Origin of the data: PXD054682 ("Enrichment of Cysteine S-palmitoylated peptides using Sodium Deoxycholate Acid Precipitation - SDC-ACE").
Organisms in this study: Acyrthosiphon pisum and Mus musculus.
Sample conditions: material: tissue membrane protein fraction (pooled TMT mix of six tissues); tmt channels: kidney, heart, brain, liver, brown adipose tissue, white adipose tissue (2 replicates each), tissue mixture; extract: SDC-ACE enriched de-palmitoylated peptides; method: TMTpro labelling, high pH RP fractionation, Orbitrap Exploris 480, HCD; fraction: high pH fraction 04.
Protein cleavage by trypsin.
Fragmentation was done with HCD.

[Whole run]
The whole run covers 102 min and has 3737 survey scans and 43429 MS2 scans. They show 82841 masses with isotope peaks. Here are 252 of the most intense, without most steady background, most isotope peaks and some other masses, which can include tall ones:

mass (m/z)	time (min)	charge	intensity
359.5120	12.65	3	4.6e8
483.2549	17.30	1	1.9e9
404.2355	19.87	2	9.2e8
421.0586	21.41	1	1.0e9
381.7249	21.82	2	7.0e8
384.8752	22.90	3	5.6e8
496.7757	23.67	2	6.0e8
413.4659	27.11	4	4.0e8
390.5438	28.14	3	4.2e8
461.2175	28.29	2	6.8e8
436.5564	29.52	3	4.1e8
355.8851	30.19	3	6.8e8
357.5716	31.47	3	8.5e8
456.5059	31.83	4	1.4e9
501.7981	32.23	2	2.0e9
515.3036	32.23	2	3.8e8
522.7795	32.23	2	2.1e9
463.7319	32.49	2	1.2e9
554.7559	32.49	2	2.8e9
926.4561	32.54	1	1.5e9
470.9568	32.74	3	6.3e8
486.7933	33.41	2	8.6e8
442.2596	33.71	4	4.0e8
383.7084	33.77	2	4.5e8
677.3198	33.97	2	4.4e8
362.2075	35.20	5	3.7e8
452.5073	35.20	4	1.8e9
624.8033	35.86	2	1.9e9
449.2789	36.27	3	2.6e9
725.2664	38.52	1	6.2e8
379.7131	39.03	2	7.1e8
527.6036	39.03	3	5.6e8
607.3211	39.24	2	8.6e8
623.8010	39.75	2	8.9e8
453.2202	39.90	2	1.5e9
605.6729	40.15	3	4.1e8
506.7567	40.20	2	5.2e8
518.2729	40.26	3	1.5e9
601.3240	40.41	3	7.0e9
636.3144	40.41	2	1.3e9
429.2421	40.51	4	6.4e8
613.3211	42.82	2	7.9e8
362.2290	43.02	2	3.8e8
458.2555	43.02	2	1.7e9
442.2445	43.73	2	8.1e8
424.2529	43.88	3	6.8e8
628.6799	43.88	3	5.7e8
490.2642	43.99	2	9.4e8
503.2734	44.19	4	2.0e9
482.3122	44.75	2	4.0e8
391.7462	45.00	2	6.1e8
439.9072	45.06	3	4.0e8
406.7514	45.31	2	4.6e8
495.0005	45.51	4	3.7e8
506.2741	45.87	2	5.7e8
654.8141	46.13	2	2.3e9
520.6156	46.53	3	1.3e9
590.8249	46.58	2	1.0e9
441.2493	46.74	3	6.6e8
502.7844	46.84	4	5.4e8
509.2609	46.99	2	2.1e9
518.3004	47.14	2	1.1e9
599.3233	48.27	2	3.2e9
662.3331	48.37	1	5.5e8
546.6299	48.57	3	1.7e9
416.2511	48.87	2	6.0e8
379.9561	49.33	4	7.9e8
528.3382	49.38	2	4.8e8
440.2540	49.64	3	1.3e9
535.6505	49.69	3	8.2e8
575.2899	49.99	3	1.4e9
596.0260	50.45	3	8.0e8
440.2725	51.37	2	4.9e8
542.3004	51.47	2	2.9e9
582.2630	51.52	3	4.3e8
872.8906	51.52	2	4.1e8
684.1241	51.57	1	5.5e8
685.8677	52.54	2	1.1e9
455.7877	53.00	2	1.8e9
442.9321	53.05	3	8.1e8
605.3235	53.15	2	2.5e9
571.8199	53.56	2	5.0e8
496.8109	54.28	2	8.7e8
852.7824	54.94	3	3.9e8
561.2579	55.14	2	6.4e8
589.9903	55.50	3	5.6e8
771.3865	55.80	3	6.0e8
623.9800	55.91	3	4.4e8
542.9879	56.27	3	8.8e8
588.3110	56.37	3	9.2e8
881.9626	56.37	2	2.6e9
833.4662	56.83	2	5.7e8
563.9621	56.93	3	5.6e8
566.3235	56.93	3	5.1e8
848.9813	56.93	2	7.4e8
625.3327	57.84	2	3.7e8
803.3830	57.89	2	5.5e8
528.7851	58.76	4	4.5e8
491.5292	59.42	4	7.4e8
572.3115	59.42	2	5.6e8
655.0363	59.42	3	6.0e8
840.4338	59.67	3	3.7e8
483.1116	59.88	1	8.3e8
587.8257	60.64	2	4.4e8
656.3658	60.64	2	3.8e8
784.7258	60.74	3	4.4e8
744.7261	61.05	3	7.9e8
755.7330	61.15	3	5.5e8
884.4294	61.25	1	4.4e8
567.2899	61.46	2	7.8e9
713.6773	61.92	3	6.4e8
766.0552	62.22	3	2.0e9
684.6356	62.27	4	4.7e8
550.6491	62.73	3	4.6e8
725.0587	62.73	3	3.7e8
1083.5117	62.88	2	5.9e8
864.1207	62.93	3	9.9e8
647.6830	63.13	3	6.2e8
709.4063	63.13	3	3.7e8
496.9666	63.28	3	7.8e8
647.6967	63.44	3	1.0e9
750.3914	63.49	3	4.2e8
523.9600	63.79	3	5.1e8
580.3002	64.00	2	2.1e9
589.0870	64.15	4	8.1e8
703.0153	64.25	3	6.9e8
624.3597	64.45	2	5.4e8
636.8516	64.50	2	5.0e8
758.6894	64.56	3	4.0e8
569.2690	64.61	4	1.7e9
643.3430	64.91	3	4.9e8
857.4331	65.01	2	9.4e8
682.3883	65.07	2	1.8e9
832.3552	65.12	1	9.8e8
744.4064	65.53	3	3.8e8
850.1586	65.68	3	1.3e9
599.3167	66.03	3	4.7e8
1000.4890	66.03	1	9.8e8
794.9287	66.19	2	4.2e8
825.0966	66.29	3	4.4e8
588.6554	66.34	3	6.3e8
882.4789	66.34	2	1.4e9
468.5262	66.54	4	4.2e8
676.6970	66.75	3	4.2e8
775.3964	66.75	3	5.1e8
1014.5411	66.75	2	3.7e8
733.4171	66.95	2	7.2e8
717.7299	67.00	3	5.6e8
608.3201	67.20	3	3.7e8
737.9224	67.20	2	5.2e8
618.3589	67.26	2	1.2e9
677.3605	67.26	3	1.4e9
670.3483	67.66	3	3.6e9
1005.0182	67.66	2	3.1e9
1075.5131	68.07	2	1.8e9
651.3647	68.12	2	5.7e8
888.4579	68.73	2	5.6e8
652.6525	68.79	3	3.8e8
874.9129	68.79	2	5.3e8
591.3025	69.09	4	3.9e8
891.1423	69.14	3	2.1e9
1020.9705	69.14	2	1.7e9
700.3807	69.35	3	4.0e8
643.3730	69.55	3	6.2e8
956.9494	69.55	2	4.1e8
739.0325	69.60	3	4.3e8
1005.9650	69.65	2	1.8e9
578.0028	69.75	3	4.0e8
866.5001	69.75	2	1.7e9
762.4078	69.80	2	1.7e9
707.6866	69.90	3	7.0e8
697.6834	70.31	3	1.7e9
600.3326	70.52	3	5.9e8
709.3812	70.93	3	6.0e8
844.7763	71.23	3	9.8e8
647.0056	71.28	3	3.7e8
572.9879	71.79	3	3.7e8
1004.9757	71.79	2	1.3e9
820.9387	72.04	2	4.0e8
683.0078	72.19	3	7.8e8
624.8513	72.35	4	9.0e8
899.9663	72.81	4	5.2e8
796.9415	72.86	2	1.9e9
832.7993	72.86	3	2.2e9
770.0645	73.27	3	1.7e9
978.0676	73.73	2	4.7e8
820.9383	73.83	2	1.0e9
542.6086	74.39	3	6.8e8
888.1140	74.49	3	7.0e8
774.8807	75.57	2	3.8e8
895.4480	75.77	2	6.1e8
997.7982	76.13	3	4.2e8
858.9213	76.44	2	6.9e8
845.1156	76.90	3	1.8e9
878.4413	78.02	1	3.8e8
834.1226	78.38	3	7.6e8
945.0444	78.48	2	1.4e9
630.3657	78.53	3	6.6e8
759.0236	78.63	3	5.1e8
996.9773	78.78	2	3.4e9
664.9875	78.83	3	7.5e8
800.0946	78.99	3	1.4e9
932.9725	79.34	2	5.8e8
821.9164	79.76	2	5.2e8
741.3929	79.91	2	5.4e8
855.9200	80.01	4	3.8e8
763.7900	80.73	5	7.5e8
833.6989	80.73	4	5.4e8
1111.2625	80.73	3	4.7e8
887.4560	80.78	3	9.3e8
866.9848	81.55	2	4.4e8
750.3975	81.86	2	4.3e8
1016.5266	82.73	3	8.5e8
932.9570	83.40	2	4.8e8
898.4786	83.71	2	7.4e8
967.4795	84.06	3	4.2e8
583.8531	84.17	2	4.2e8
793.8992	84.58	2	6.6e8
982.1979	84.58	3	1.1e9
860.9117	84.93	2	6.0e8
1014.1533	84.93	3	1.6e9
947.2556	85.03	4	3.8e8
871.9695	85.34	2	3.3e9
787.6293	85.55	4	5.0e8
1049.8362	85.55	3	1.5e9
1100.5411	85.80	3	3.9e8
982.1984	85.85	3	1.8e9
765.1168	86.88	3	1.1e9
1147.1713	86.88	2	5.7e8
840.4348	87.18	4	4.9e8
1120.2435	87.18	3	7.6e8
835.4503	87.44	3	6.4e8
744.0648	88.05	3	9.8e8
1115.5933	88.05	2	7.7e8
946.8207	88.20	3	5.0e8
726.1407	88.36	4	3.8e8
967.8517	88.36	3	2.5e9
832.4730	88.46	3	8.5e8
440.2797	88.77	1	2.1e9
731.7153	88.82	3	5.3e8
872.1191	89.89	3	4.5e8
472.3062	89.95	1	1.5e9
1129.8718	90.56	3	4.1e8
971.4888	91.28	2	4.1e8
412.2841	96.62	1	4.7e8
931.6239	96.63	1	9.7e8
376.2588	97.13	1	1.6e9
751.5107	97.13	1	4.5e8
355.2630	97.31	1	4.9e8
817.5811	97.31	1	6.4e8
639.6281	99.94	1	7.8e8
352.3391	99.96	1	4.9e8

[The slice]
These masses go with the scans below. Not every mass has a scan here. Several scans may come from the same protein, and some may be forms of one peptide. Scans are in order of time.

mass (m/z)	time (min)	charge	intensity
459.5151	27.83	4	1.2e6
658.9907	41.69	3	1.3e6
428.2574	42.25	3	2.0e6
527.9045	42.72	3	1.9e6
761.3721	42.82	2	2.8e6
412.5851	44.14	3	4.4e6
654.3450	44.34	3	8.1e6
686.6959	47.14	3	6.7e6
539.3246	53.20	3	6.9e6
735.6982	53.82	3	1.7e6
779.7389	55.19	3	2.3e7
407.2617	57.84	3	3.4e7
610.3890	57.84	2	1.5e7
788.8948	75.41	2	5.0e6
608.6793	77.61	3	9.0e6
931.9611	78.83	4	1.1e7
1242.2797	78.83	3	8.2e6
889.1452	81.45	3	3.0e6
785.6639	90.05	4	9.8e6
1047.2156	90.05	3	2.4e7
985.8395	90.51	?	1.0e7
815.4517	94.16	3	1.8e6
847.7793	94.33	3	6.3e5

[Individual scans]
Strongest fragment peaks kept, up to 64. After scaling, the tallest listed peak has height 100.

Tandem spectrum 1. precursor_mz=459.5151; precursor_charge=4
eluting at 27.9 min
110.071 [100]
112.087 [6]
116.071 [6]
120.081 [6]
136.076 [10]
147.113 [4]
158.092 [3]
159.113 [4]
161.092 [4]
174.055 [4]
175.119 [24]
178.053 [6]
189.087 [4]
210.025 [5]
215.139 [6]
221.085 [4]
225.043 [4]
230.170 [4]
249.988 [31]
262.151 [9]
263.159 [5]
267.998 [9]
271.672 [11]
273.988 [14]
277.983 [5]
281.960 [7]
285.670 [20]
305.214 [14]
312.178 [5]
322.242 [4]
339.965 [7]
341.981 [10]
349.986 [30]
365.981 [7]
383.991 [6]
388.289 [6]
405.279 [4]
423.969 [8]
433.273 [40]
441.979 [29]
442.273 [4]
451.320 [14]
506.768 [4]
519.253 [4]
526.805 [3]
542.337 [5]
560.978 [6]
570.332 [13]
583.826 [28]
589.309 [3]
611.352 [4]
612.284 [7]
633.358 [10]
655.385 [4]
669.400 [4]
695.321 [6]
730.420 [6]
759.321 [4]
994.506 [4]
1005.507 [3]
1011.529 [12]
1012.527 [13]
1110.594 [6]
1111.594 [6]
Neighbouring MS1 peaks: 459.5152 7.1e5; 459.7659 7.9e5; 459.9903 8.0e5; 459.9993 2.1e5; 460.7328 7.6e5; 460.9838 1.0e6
Peak identities: y1 175.119; y2 262.151; y4 519.253; y6 2+ 526.805; y7 2+ 583.826; y8 2+ 633.358; b1 433.273; b2 570.332; b2 2+ 285.670; b3 669.400; y1-NH3 158.092; a1 405.279; a2 542.337; imm. H 110.071; imm. R-NH3 112.087; intact tag 305.214
Best hit: (tmtpro)-QHVNTK(tmtpro)QESR (near certain, 99%)

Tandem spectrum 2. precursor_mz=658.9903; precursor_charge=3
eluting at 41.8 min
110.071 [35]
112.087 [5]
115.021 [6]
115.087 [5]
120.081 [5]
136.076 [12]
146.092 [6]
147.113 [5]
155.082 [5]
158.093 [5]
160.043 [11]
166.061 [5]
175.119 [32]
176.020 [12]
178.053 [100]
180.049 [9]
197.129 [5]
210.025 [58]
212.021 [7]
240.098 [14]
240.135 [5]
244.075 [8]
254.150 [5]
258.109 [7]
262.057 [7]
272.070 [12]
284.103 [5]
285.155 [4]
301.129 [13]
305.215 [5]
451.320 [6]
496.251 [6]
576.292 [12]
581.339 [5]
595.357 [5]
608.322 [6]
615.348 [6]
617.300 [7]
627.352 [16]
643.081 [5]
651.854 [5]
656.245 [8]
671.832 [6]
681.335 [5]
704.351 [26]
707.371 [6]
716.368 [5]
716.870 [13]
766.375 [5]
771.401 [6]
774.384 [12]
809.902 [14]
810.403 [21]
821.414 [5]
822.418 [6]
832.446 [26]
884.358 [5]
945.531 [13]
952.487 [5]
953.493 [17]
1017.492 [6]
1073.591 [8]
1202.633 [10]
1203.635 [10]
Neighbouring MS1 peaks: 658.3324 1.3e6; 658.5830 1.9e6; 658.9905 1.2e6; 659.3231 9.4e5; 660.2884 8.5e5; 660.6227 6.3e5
Peak identities: no assignments
Best hit: none found

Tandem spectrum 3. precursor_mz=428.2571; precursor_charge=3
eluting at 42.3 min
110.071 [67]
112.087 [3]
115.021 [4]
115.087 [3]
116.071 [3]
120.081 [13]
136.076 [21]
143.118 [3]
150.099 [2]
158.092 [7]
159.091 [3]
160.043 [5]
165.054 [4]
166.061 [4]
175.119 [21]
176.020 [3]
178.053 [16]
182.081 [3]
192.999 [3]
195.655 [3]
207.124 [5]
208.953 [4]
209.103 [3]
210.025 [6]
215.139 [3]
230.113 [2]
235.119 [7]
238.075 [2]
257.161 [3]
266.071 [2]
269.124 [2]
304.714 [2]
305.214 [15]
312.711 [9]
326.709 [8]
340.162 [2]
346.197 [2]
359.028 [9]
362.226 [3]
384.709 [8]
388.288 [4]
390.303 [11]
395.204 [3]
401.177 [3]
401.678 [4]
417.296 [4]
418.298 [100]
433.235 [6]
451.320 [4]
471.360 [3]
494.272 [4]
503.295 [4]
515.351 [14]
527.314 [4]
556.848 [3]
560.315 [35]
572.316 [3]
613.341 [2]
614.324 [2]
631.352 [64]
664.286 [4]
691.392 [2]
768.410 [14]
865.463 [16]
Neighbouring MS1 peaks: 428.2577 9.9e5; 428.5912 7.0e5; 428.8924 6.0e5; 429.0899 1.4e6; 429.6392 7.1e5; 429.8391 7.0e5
Peak identities: y1 175.119; y4 503.295; y5 560.315; y6 631.352; y7 768.410; y7 2+ 384.709; y8 865.463; y8 2+ 433.235; b1 418.298; b2 515.351; b3 2+ 326.709; b4 2+ 362.226; y1-NH3 158.092; y2-NH3 257.161; y6-H2O 613.341; y6-NH3 614.324; a1 390.303; internal-PH-CO 207.124; internal-HA 209.103; internal-TQ 230.113; internal-PH 235.119; imm. H 110.071; imm. R-NH3 112.087; intact tag 305.214
Best hit: (tmtpro)-LPHAGTQVR (near certain, 99%)

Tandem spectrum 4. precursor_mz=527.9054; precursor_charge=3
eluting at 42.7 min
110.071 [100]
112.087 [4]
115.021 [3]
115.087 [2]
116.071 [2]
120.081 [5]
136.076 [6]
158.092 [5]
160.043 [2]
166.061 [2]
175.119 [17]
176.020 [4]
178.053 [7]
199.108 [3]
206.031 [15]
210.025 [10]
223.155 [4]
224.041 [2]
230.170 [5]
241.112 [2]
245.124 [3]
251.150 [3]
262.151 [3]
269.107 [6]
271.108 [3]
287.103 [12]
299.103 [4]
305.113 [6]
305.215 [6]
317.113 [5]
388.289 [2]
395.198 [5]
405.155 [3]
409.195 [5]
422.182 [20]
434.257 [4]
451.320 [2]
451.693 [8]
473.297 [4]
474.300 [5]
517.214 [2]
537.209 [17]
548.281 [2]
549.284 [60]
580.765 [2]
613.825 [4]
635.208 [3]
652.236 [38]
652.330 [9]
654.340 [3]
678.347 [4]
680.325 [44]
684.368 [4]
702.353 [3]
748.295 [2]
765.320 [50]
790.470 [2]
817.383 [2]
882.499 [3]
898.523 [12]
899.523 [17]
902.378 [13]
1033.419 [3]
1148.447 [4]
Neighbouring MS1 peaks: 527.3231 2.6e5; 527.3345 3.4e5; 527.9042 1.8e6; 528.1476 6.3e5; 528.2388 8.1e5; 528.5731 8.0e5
Peak identities: y1 175.119; y2 262.151; y3 422.182; y4 537.209; y4 2+ 269.107; y5 652.236; y6 765.320; y7 902.378; y7 2+ 451.693; y8 1033.419; y8 2+ 517.214; y9 1148.447; b1 434.257; b2 549.284; b3 680.325; b4 817.383; b4 2+ 409.195; b7 2+ 580.765; y1-NH3 158.092; y2-NH3 245.124; y3-NH3 405.155; y5-NH3 635.208; y6-NH3 748.295; a3 652.330; internal-HL-CO 223.155; internal-HL 251.150; imm. H 110.071; imm. R-NH3 112.087; intact tag 305.215
Best hit: (tmtpro)-EDMHLDDC(cam)SR (near certain, 99%)

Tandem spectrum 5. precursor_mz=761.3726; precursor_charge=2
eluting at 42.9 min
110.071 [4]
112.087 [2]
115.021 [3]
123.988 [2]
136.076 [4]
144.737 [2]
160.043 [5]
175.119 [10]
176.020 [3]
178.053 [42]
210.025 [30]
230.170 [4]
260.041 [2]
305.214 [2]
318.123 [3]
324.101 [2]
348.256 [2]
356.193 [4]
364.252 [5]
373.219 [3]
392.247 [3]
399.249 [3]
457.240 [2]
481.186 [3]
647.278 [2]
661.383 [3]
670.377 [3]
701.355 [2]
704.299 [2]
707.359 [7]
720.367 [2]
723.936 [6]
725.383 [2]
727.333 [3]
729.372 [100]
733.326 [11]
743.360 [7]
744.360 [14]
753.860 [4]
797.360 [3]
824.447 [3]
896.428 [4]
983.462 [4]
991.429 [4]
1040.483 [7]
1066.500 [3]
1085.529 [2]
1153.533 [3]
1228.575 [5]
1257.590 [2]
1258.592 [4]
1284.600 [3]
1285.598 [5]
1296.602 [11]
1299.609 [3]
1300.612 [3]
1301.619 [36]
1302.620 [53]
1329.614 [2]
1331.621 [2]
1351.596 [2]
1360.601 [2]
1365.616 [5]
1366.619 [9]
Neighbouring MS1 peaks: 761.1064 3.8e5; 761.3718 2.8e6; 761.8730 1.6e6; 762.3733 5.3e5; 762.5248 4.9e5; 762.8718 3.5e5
Peak identities: y1 175.119; y3 373.219; y6 797.360; y7 896.428; y8 983.462; b1 392.247; b4 725.383; y3-NH3 356.193; y4-NH3 457.240; y9-CH4SO 1066.500; b4-CH4SO 661.383; b5-CH4SO 824.447; b7-CH4SO 1085.529; b8-H2O 1228.575; b9-H2O 1329.614; a1 364.252; p-CH4SO 2+ 729.372; imm. R-NH3 112.087; imm. Y 136.076; intact tag 305.214
Best hit: (tmtpro)-SM(ox)SVYC(cam)TPTR (very likely, 90%)

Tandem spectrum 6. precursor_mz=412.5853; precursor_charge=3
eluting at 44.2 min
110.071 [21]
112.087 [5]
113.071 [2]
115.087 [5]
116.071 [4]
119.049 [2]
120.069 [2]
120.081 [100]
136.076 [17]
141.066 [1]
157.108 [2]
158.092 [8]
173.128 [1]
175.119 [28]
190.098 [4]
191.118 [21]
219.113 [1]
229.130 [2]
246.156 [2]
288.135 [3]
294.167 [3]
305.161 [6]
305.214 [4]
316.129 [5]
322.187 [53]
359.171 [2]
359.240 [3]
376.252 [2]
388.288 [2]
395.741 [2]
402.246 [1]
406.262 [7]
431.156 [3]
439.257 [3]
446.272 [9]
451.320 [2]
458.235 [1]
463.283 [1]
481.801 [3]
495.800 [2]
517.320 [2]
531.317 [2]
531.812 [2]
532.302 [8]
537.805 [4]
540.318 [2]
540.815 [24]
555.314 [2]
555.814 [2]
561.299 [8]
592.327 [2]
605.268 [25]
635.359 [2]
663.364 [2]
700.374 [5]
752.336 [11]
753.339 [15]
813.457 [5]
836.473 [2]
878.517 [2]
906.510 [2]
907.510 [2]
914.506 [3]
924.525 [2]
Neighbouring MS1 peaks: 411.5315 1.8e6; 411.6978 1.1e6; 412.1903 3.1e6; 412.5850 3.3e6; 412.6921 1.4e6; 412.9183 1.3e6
Peak identities: y1 175.119; y2 246.156; y3 359.240; y4 446.272; y5 561.299; b1 406.262; b4 2+ 395.741; b5 2+ 439.257; b6 2+ 495.800; b7 2+ 531.317; y1-H2O 157.108; y1-NH3 158.092; y2-NH3 229.130; y6-NH3 700.374; y7-NH3 813.457; imm. R-NH3 112.087; intact tag 305.214
Best hit: (tmtpro)-TLRDSLAR (near certain, 99%)

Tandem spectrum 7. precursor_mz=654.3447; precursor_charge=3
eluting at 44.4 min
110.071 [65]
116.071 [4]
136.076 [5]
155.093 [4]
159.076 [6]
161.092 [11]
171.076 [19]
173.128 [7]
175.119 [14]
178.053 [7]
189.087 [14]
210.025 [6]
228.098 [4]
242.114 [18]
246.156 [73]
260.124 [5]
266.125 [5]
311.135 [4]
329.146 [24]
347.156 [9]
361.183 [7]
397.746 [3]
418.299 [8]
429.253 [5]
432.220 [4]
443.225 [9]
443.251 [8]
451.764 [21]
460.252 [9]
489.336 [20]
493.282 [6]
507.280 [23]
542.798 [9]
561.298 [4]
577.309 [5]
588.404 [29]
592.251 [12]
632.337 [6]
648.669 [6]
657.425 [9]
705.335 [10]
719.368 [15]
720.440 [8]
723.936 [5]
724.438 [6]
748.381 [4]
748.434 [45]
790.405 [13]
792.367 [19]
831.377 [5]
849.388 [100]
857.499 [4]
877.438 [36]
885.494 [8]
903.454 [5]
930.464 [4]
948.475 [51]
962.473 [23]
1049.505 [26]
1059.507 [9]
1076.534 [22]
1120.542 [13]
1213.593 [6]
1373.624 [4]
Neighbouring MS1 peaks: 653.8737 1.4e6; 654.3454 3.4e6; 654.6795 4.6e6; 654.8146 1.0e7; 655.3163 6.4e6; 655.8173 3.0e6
Peak identities: y1 175.119; y4 460.252; y5 561.298; y6 632.337; y7 719.368; y8 790.405; y9 877.438; y10 948.475; y11 1076.534; y12 1213.593; y13 1373.624; b1 418.299; b2 489.336; b3 588.404; b4 748.434; b5 885.494; b5 2+ 443.251; b6 2+ 507.280; b7 2+ 542.798; y4-NH3 443.225; y10-H2O 930.464; y11-NH3 1059.507; b8-H2O 2+ 577.309; a4 720.440; a5 857.499; p-NH3 3+ 648.669; internal-AS 159.076; internal-TS-CO 161.092; internal-TS-H2O 171.076; internal-TS 189.087; internal-SAT-H2O 242.114; internal-SAT 260.124; internal-HQ 266.125; imm. H 110.071
Best hit: (tmtpro)-LAVC(cam)HQASASATPTSR (near certain, 99%)

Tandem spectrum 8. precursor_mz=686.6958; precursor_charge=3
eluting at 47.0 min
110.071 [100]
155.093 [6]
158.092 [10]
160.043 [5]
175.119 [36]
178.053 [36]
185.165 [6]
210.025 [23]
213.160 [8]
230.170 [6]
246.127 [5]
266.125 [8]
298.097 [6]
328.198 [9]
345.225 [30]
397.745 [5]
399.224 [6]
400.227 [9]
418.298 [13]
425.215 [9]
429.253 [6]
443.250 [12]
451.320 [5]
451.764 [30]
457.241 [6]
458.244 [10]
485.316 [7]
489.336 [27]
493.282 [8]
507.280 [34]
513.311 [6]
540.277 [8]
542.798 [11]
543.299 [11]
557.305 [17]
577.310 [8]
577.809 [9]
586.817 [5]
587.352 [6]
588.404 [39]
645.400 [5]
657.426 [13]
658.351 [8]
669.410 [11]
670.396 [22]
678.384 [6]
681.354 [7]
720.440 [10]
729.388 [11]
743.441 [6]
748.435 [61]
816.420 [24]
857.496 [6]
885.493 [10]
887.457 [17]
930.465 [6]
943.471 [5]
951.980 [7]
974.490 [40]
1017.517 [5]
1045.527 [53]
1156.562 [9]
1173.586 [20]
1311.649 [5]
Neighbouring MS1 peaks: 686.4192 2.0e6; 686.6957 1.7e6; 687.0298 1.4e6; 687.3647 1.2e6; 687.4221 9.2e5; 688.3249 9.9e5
Compared with scan 7, the neutral mass is about 97.05 Da heavier. Recurring here: scan 7's b1, b2, b3, b4, b5, b5 2+, b6 2+ and b7 2+. Moved by the same mass: that scan's y4 to 557.305 (y5 here), y5 to 658.351 (y6 here), y6 to 729.388 (y7 here), y7 to 816.420 (y8 here), y8 to 887.457 (y9 here).
Peak identities: y5 557.305; y6 658.351; y7 729.388; y8 816.420; y9 887.457; y10 974.490; y11 1045.527; y12 1173.586; b1 418.298; b2 489.336; b3 588.404; b4 748.435; b5 885.493; b5 2+ 443.250; b6 2+ 507.280; b7 2+ 542.798; y5-NH3 540.277; y12-NH3 1156.562; b8-H2O 2+ 577.310; a4 720.440; a5 857.496; internal-HQ 266.125; internal-C(cam)H 298.097; imm. H 110.071; b7 2+ 13C 543.299; b8-H2O 2+ 13C 577.809
Best hit: (tmtpro)-LAVC(cam)HQASASATPTSRP (near certain, 99%)

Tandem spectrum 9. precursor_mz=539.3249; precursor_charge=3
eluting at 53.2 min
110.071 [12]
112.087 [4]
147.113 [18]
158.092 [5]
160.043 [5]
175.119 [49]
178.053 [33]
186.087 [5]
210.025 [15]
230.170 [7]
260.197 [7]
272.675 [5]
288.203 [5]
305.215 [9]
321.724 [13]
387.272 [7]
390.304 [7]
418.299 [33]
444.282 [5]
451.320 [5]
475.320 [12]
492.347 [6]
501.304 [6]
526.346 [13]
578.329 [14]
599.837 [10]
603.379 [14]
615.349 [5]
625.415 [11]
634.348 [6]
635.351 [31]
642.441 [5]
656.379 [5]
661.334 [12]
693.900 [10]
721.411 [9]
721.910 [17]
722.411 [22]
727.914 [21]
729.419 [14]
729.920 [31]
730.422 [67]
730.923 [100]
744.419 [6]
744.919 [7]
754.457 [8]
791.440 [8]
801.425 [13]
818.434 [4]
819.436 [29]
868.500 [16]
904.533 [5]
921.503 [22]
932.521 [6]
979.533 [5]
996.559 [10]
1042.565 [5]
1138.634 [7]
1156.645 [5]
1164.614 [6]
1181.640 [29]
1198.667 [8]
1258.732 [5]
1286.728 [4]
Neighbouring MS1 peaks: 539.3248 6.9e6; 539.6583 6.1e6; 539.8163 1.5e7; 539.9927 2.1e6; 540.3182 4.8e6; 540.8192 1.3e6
Peak identities: y1 175.119; y2 288.203; y3 387.272; y5 642.441; y5 2+ 321.724; y10 1198.667; y10 2+ 599.837; b1 418.299; b2 475.320; b3 603.379; b8 2+ 615.349; y1-NH3 158.092; y4-NH3 526.346; y5-NH3 625.415; y6-NH3 754.457; y7-NH3 868.500; y8-NH3 996.559; y10-NH3 1181.640; a1 390.304; imm. R-NH3 112.087; intact tag 305.215
Best hit: (tmtpro)-IGQQNEVRVLR (near certain, 99%)

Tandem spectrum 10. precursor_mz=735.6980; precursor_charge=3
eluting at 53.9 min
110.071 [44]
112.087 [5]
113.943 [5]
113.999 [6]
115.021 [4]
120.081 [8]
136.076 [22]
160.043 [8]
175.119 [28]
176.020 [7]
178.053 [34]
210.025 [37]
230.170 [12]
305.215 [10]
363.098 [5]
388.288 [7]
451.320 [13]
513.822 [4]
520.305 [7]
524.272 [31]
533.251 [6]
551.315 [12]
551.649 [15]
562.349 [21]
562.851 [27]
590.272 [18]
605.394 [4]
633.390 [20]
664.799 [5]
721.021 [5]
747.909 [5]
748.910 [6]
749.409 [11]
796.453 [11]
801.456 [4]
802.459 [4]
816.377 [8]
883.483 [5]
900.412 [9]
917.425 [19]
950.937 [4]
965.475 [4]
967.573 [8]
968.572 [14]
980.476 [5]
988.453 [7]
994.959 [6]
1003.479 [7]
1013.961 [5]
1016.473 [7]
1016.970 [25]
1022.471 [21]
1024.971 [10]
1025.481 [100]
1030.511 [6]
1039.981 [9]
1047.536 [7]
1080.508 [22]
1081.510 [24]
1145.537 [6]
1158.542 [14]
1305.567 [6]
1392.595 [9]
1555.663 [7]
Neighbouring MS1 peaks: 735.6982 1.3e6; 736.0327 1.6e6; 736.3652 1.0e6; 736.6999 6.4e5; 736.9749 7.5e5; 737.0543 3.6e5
Peak identities: y1 175.119; y4 533.251; y5 590.272; y9 1047.536; y9 2+ 524.272; y16 2+ 900.412; b3 520.305; b4 633.390; b5 796.453; b6 883.483; b8 1158.542; y7-NH3 816.377; y8-NH3 917.425; y9-NH3 1030.511; y10-NH3 1145.537; y11-NH3 1305.567; y12-NH3 1392.595; y13-NH3 1555.663; a4 605.394; internal-SC(cam)D 363.098; imm. R-NH3 112.087; imm. Y 136.076; intact tag 305.215
Best hit: (tmtpro)-TGGLYSC(cam)DITSRGPC(cam)TR (near certain, 99%)

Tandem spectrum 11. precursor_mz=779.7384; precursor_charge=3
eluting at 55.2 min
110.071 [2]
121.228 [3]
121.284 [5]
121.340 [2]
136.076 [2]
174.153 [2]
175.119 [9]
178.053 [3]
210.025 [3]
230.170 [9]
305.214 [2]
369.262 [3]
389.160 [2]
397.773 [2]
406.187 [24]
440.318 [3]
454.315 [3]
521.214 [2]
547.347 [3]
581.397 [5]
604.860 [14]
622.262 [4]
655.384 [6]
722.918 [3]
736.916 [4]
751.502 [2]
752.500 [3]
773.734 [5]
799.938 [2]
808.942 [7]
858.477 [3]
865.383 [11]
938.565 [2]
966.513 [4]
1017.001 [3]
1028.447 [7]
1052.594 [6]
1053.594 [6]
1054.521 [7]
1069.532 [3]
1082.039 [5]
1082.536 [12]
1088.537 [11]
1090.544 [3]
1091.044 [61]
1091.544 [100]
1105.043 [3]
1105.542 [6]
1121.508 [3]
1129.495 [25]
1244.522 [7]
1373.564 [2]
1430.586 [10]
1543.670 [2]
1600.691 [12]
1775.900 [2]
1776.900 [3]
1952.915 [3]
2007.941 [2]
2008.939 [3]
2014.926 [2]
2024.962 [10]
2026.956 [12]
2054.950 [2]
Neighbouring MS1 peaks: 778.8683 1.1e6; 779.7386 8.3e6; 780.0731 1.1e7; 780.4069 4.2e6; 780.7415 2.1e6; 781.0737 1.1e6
Peak identities: y1 175.119; y3 406.187; y4 521.214; y5 622.262; y8 865.383; y9 1028.447; y10 1129.495; y11 1244.522; y12 1373.564; y13 1430.586; y14 1543.670; y15 1600.691; b1 2+ 369.262; b2 2+ 397.773; b3 2+ 454.315; b5 2+ 547.347; b6 2+ 604.860; b7 2+ 655.384; b8 2+ 736.916; b10 2+ 808.942; b11 2+ 858.477; b13 2+ 966.513; b15 2+ 1082.039; y3-NH3 389.160; b10-H2O 2+ 799.938; p-H2O 3+ 773.734; imm. Y 136.076; intact tag 305.214; b15 2+ 13C 1082.536
Best hit: (tmtpro)-K(tmtpro)GLGEDTYSGVTDC(cam)AR (near certain, 99%)

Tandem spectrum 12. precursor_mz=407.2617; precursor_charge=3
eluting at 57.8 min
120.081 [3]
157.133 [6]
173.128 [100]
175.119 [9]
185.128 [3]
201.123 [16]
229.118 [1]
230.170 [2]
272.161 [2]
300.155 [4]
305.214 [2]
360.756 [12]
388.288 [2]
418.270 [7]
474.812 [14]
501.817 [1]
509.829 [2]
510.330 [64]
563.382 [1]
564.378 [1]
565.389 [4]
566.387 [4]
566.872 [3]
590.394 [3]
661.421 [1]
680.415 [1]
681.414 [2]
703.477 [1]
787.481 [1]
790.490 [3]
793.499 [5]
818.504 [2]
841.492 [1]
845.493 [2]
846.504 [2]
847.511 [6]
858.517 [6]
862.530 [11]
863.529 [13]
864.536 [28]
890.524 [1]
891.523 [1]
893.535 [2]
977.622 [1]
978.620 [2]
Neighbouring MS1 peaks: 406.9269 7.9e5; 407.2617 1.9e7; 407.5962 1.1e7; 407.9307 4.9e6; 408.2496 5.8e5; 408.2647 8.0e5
Peak identities: y1 175.119; y3 2+ 360.756; y4 2+ 418.270; y5 2+ 474.812; y6 2+ 510.330; y7 2+ 566.872; b2 201.123; b3 272.161; y2-NH3 590.394; y3-NH3 703.477; y4-NH3 818.504; y6-NH3 2+ 501.817; a2 173.128; internal-LA-CO 157.133; internal-LA 185.128; internal-LD 229.118; internal-ALD 300.155; internal-DLK(tmtpro) 661.421; intact tag 305.214
Best hit: SLALDLK(tmtpro)R (toss-up, 50%) or SIALDIK(tmtpro)R (toss-up, 50%)
The sequence fits with Ile and with Leu.

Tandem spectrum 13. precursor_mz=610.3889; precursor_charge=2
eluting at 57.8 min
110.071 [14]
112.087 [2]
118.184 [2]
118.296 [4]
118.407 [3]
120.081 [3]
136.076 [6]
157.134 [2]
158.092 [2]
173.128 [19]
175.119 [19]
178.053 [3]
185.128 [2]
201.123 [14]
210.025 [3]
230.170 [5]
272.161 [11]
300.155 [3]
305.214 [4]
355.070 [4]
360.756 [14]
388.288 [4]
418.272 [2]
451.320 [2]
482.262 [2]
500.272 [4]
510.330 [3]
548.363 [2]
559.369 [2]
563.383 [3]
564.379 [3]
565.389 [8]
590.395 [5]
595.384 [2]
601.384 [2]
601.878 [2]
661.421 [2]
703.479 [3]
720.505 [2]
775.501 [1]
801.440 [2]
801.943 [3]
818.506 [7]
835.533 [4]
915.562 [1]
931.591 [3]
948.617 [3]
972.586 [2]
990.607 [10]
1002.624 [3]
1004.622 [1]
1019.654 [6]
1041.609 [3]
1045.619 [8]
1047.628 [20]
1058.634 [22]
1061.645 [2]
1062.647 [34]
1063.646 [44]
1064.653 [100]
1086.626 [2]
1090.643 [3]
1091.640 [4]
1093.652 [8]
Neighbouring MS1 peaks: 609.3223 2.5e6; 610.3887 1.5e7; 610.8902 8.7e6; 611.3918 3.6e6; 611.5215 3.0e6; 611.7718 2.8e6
Peak identities: y1 175.119; y3 720.505; y4 835.533; y4 2+ 418.272; y5 948.617; y6 1019.654; y6 2+ 510.330; b2 201.123; b3 272.161; b5 500.272; y1-NH3 158.092; y2-NH3 590.395; y3-NH3 703.479; y4-NH3 818.506; y5-NH3 931.591; y6-NH3 1002.624; b5-H2O 482.262; a2 173.128; p-H2O 2+ 601.384; p-NH3 2+ 601.878; internal-ALD 300.155; internal-DLK(tmtpro) 661.421; imm. R-NH3 112.087; intact tag 305.214
Best hit: SLALDLK(tmtpro)R (toss-up, 50%) or SIALDIK(tmtpro)R (toss-up, 50%)
The sequence fits with Ile and with Leu.

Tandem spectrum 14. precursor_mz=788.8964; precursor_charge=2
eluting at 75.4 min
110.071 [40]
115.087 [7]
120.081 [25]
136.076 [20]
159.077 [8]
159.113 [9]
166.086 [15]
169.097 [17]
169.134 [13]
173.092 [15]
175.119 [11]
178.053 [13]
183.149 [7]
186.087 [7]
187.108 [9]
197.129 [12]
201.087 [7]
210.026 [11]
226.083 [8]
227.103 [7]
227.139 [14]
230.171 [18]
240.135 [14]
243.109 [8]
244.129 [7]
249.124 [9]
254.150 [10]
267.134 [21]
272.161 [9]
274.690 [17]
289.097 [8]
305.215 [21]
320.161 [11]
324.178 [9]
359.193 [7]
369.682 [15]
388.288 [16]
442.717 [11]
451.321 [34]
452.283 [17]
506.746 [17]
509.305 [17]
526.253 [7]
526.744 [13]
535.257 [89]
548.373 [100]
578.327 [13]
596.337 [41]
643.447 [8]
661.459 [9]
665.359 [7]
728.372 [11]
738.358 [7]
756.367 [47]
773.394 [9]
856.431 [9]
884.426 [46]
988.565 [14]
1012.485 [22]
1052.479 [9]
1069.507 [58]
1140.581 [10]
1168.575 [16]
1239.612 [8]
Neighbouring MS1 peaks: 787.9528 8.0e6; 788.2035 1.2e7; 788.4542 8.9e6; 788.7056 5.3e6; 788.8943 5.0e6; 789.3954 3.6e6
Peak identities: y1 166.086; y2 267.134; b1 452.283; b2 509.305; b3 596.337; b4 756.367; b5 884.426; b6 1012.485; b7 1069.507; b8 1168.575; b9 1239.612; y2-H2O 249.124; y3-H2O 320.161; b3-H2O 578.327; b4-H2O 738.358; b7-NH3 1052.479; a4 728.372; a5 856.431; a8 1140.581; internal-AAT 244.129; imm. F 120.081; intact tag 305.215
Best hit: (tmtpro)-FGSC(cam)QQGVAATF (very likely, 90%)

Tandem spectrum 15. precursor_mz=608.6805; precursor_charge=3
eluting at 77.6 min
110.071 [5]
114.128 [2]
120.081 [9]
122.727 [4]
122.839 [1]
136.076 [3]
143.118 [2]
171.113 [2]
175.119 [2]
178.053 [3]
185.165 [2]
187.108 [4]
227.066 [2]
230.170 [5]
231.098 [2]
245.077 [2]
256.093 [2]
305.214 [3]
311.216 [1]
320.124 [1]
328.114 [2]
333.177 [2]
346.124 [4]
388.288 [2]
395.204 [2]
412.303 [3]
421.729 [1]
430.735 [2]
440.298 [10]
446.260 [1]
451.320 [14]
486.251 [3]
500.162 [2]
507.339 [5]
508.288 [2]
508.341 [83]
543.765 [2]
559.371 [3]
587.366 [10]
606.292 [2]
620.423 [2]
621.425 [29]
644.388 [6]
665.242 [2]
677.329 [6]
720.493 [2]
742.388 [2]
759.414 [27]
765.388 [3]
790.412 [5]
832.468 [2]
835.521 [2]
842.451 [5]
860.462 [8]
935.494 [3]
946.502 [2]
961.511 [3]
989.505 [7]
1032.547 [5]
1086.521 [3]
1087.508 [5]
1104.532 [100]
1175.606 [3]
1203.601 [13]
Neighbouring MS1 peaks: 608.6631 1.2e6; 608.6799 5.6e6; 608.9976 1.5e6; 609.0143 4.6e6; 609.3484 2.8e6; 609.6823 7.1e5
Peak identities: y1 451.320; y2 508.341; y3 621.425; y3 2+ 311.216; y4 720.493; y5 835.521; b4 440.298; b5 587.366; b6 644.388; b7 759.414; b8 860.462; b8 2+ 430.735; b9 989.505; b10 1104.532; b11 1203.601; b7-NH3 742.388; b8-H2O 842.451; b8-H2O 2+ 421.729; b9-H2O 2+ 486.251; b10-H2O 1086.521; b10-NH3 1087.508; b10-H2O 2+ 543.765; a4 412.303; a5 559.371; a8 832.468; a9 961.511; a11 1175.606; internal-LG-CO 143.118; internal-LG 171.113; internal-ED-H2O 227.066; internal-TE 231.098; internal-ED 245.077; internal-FGD 320.124; internal-DTE-H2O 328.114; internal-DTE 346.124; imm. F 120.081; intact tag 305.214
Best hit: RLGIFGDTEDVLGK(tmtpro) (near certain, 99%)

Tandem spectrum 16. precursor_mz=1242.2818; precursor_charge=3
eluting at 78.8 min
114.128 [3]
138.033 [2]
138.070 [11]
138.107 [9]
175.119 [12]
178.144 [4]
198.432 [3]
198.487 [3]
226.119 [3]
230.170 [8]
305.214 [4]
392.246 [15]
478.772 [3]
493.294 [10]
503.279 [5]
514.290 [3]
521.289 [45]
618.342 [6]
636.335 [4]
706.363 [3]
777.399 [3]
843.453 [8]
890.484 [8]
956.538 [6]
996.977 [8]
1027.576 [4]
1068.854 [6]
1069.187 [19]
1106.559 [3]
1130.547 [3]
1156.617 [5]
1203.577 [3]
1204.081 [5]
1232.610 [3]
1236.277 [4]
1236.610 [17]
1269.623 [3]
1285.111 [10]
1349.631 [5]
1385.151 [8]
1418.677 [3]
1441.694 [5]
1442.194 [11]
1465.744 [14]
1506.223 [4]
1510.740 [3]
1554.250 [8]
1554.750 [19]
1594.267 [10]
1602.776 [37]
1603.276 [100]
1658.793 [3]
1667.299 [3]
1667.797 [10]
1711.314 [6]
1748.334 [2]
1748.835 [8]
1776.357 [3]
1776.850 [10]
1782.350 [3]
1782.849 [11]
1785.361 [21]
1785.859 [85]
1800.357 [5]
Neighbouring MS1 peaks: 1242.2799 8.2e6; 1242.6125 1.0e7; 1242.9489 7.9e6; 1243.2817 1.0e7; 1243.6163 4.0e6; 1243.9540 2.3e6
Peak identities: y1 175.119; y5 706.363; y6 777.399; y7 890.484; y9 1106.559; y10 1269.623; y12 1465.744; y20 2+ 1203.577; y21 2+ 1285.111; y22 2+ 1349.631; y23 2+ 1385.151; y24 2+ 1441.694; y26 2+ 1554.250; y27 2+ 1602.776; y27 3+ 1068.854; y28 2+ 1667.299; b1 392.246; b2 521.289; b3 618.342; b5 843.453; b6 956.538; b7 1027.576; b8 1156.617; b17 2+ 1130.547; y27-NH3 2+ 1594.267; y28-NH3 2+ 1658.793; b2-H2O 503.279; a2 493.294; p-H2O 3+ 1236.277; p-NH3 3+ 1236.610; internal-PPQLAE 636.335; intact tag 305.214; y27 3+ 13C 1069.187; y20 2+ 13C 1204.081; y24 2+ 13C 1442.194; y26 2+ 13C 1554.750; y27 2+ 13C 1603.276; y28 2+ 13C 1667.797
Best hit: (tmtpro)-SEPPQLAEYSC(cam)SYTVSRPVYSELAFQQQR (near certain, 99%)

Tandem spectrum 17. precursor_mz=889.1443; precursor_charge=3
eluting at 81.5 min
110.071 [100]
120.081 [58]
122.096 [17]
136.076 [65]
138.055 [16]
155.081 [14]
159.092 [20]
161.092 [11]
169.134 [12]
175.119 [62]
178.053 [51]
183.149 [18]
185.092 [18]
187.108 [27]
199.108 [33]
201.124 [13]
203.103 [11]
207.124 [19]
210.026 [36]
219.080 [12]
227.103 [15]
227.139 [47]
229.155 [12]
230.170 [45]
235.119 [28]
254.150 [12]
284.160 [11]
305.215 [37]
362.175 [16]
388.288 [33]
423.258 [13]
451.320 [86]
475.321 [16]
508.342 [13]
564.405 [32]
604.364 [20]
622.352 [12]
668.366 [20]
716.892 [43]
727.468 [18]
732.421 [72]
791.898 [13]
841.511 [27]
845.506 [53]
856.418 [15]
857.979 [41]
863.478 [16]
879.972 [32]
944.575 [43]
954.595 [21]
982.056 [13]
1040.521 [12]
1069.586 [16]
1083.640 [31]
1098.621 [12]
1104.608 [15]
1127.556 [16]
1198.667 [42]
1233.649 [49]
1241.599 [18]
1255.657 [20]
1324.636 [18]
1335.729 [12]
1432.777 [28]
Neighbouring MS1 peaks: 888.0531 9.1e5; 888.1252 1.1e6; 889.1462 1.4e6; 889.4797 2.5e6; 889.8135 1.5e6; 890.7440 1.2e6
Peak identities: y1 451.320; y2 564.405; y3 727.468; y4 841.511; y5 954.595; y6 1083.640; y7 1198.667; y8 1335.729; y8 2+ 668.366; y9 1432.777; y9 2+ 716.892; b2 475.321; b3 604.364; b4 732.421; b5 845.506; b6 944.575; b7 1104.608; b8 1233.649; b11 2+ 791.898; b12 2+ 856.418; internal-EP-CO 199.108; internal-PH-CO 207.124; internal-EP 227.103; internal-PH 235.119; imm. H 110.071; imm. Y 136.076; intact tag 305.215
Best hit: (tmtpro)-GLEQIVC(cam)EPHN(deam)EINYLK(tmtpro) (near certain, 99%)

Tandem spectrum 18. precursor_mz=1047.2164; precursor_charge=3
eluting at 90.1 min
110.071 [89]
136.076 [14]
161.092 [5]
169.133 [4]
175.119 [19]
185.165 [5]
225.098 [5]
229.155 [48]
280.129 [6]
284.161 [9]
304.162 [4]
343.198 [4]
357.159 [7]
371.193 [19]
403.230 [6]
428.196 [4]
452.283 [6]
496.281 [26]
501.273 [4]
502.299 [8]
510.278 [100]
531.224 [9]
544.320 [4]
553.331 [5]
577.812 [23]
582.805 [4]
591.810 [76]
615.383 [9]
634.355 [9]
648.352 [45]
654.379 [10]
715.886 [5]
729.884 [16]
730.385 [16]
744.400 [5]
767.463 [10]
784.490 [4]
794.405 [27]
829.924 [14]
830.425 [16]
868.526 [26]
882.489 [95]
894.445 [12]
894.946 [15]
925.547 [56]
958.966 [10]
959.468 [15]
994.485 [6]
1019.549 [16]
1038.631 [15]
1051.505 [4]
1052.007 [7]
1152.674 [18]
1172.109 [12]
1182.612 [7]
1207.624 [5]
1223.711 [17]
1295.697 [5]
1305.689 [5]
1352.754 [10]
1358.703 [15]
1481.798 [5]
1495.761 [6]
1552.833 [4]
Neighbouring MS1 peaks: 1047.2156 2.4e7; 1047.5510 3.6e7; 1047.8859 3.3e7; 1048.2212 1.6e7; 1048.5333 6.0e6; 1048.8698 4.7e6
Peak identities: y1 175.119; y2 304.162; y3 403.230; y4 502.299; y5 615.383; y8 868.526; y9 925.547; y10 1038.631; y11 1152.674; y12 1223.711; y13 1352.754; y14 1481.798; y15 1552.833; b1 452.283; b2 553.331; b3 654.379; b4 767.463; b5 882.489; b6 1019.549; b6 2+ 510.278; b7 1182.612; b7 2+ 591.810; b8 1295.697; b8 2+ 648.352; b9 2+ 729.884; b10 2+ 794.405; b11 2+ 829.924; b12 2+ 894.445; b13 2+ 958.966; b14 2+ 994.485; b15 2+ 1051.505; b6-H2O 2+ 501.273; b7-H2O 2+ 582.805; imm. H 110.071; imm. Y 136.076; b9 2+ 13C 730.385; b11 2+ 13C 830.425; b12 2+ 13C 894.946; b13 2+ 13C 959.468; b15 2+ 13C 1052.007
Best hit: (tmtpro)-FTTLDHYIYEAEEANLGPGVIVVER (near certain, 99%)

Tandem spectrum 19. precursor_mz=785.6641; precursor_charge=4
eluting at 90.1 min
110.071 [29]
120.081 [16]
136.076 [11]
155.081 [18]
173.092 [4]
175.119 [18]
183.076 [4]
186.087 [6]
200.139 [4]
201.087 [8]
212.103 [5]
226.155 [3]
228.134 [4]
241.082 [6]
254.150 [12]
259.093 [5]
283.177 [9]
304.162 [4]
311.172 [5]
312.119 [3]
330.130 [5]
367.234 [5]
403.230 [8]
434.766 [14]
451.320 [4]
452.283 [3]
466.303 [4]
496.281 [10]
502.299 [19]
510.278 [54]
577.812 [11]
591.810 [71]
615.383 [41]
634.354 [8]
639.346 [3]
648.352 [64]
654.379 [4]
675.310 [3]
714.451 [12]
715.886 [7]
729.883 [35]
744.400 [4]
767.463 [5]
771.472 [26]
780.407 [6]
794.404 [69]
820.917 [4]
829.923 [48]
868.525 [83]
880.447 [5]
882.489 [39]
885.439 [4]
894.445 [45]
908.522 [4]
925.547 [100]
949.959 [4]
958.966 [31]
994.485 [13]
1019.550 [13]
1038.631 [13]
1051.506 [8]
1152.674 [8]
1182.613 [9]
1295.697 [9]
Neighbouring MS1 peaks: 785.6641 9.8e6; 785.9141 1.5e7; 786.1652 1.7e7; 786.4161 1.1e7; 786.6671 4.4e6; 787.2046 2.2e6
The same neutral mass as scan 18, at another charge and at about the same time. Recurring here: scan 18's y2, y3, y4, y5, y8, y9, y10 and y11.
Peak identities: y1 175.119; y2 304.162; y3 403.230; y4 502.299; y5 615.383; y6 714.451; y7 771.472; y8 868.525; y8 2+ 434.766; y9 925.547; y10 1038.631; y11 1152.674; b1 452.283; b3 654.379; b4 767.463; b5 882.489; b6 1019.550; b6 2+ 510.278; b7 1182.613; b7 2+ 591.810; b8 1295.697; b8 2+ 648.352; b9 2+ 729.883; b10 2+ 794.404; b11 2+ 829.923; b12 2+ 894.445; b13 2+ 958.966; b14 2+ 994.485; b15 2+ 1051.506; y9-NH3 908.522; b8-H2O 2+ 639.346; b11-H2O 2+ 820.917; b12-H2O 2+ 885.439; b13-H2O 2+ 949.959; internal-GP 155.081; internal-EA-CO 173.092; internal-EA-H2O 183.076; internal-AN 186.087; internal-NL-CO 200.139; internal-EA 201.087; internal-GPG 212.103; internal-NL 228.134; internal-EE-H2O 241.082; internal-PGV 254.150; internal-EE 259.093; internal-GPGV 311.172; internal-EAE-H2O 312.119; internal-EAE 330.130; internal-PGVI 367.234; internal-PGVIV 466.303; imm. H 110.071; imm. F 120.081; imm. Y 136.076
Best hit: (tmtpro)-FTTLDHYIYEAEEANLGPGVIVVER (near certain, 99%)

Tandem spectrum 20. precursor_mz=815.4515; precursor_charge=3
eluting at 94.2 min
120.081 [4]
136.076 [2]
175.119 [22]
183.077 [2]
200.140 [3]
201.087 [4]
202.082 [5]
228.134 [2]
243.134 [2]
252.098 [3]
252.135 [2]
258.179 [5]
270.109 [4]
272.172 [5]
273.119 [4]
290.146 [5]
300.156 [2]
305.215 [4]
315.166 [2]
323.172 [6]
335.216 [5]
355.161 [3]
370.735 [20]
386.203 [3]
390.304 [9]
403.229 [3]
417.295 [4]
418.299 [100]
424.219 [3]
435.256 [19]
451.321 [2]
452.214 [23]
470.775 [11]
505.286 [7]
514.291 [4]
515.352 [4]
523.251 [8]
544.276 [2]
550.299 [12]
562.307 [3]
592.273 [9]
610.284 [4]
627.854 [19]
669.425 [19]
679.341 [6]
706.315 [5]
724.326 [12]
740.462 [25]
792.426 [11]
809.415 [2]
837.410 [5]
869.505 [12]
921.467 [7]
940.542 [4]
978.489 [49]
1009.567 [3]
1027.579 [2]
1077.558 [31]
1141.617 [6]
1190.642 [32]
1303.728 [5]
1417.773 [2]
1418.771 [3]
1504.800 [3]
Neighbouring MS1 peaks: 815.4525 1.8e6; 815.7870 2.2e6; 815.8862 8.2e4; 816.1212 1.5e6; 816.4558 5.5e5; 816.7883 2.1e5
Peak identities: y1 175.119; y2 290.146; y3 403.229; y4 550.299; y5 679.341; y6 792.426; y7 921.467; y8 978.489; y9 1077.558; y10 1190.642; y11 1303.728; y12 1417.773; y13 1504.800; b1 418.299; b2 515.352; b4 669.425; b5 740.462; b6 869.505; b7 940.542; b8 1027.579; b9 1141.617; y2-NH3 273.119; y3-NH3 386.203; b8-H2O 1009.567; a1 390.304; internal-AE-H2O 183.077; internal-NI-CO 200.140; internal-AE 201.087; internal-SN 202.082; internal-NI 228.134; internal-EL 243.134; internal-PPG 252.135; internal-GEL 300.156; internal-SNI 315.166; internal-PPGA 323.172; internal-PGAE 355.161; internal-PPGAE 452.214; internal-PPGAEA 523.251; imm. F 120.081; intact tag 305.215; y12 13C 1418.771
Best hit: (tmtpro)-IPPGAEASNILVGELEFLDR (near certain, 99%)

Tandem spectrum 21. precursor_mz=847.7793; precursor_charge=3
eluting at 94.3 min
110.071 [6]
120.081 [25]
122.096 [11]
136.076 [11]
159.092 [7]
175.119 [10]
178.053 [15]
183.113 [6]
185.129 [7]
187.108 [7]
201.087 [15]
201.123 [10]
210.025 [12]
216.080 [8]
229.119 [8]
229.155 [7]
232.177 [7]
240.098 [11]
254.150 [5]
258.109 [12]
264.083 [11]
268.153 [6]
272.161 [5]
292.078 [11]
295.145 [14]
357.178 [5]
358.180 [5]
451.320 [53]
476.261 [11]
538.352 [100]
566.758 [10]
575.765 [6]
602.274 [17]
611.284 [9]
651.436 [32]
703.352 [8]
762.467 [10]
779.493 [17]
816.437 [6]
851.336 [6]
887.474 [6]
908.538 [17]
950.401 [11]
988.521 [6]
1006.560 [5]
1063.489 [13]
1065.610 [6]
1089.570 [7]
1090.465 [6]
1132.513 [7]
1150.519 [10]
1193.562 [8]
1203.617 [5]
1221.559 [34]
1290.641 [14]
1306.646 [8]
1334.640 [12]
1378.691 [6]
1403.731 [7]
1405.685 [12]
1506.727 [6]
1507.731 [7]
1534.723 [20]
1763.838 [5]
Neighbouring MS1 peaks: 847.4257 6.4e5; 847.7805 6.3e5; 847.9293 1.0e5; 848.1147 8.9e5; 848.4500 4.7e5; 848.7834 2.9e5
Peak identities: y1 451.320; y2 538.352; y3 651.436; y4 779.493; y5 908.538; b7 851.336; b8 950.401; b9 1063.489; b10 1150.519; b10 2+ 575.765; b11 1221.559; b11 2+ 611.284; b12 1334.640; b13 1405.685; b14 1534.723; y4-NH3 762.467; b10-H2O 1132.513; b10-H2O 2+ 566.758; b11-H2O 2+ 602.274; a11 1193.562; a12 1306.646; a14 1506.727; internal-LS-H2O 183.113; internal-AL 185.129; internal-AE 201.087; internal-LS 201.123; internal-EV 229.119; internal-EQ-H2O 240.098; internal-LSA-H2O 254.150; internal-EQ 258.109; internal-LSA 272.161; internal-VEQ 357.178; imm. F 120.081; a14 13C 1507.731
Best hit: AMDFDRDVLSALAEVEQLSK(tmtpro) (near certain, 99%)

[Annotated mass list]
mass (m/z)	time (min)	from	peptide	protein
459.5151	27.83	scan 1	(tmtpro)-QHVNTK(tmtpro)QESR	Itga6
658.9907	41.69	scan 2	unknown	-
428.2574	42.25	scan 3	(tmtpro)-LPHAGTQVR	Itga6
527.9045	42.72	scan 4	(tmtpro)-EDMHLDDC(cam)SR	Atp2a3
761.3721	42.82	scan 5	(tmtpro)-SM(ox)SVYC(cam)TPTR	Atp2a3
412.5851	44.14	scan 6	(tmtpro)-TLRDSLAR	Slc26a4
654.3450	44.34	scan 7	(tmtpro)-LAVC(cam)HQASASATPTSR	Slc25a18
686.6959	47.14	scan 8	(tmtpro)-LAVC(cam)HQASASATPTSRP	Slc25a18
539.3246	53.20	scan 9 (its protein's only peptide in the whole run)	(tmtpro)-IGQQNEVRVLR	Smarca2 (or a close relative) (rests on one peptide)
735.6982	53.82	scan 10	(tmtpro)-TGGLYSC(cam)DITSRGPC(cam)TR	Itga6
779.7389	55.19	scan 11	(tmtpro)-K(tmtpro)GLGEDTYSGVTDC(cam)AR	Slc25a18
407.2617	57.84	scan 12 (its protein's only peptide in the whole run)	SLALDLK(tmtpro)R (I or L uncertain)	Amacr (rests on one peptide)
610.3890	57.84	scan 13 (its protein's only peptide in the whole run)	SLALDLK(tmtpro)R (I or L uncertain)	Amacr (rests on one peptide)
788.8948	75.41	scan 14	(tmtpro)-FGSC(cam)QQGVAATF	Itga6
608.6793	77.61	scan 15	RLGIFGDTEDVLGK(tmtpro)	Atp2a3
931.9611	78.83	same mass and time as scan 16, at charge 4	(tmtpro)-SEPPQLAEYSC(cam)SYTVSRPVYSELAFQQQR	Slc26a4
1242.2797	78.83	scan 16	(tmtpro)-SEPPQLAEYSC(cam)SYTVSRPVYSELAFQQQR	Slc26a4
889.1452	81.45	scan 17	(tmtpro)-GLEQIVC(cam)EPHN(deam)EINYLK(tmtpro)	Itga6
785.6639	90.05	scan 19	(tmtpro)-FTTLDHYIYEAEEANLGPGVIVVER	Lamb1
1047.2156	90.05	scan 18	(tmtpro)-FTTLDHYIYEAEEANLGPGVIVVER	Lamb1
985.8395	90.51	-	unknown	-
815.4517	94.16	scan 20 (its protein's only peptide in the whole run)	(tmtpro)-IPPGAEASNILVGELEFLDR	Slc4a10 (rests on one peptide)
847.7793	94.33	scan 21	AMDFDRDVLSALAEVEQLSK(tmtpro)	Lamb1

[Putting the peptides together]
- Scans 1, 3, 10, 14 and 17: 5 peptides of Integrin alpha-6 (Itga6, Q61739). These scans cover residues 80-96, 139-148, 185-196, 875-891 and 990-998 of its 1091 residues.
- Scans 4, 5 and 15: 3 peptides of Sarcoplasmic/endoplasmic reticulum calcium ATPase 3 (Atp2a3, Q64518). These scans cover residues 493-502, 574-583 and 638-651 of its 999 residues.
- Scans 6 and 16: 2 peptides of Pendrin (Slc26a4, Q9R155). These scans cover residues 8-36 and 45-52 of its 780 residues.
- Scans 7, 8 and 11: 3 peptides of Mitochondrial glutamate carrier 2 (Slc25a18, Q9DB41). These scans cover residues 141-157 and 259-274 of its 320 residues.
- Scans 18, 19 and 21: 2 peptides of Laminin subunit beta-1 (Lamb1, P02469). These scans cover residues 549-573 and 1444-1463 of its 1786 residues.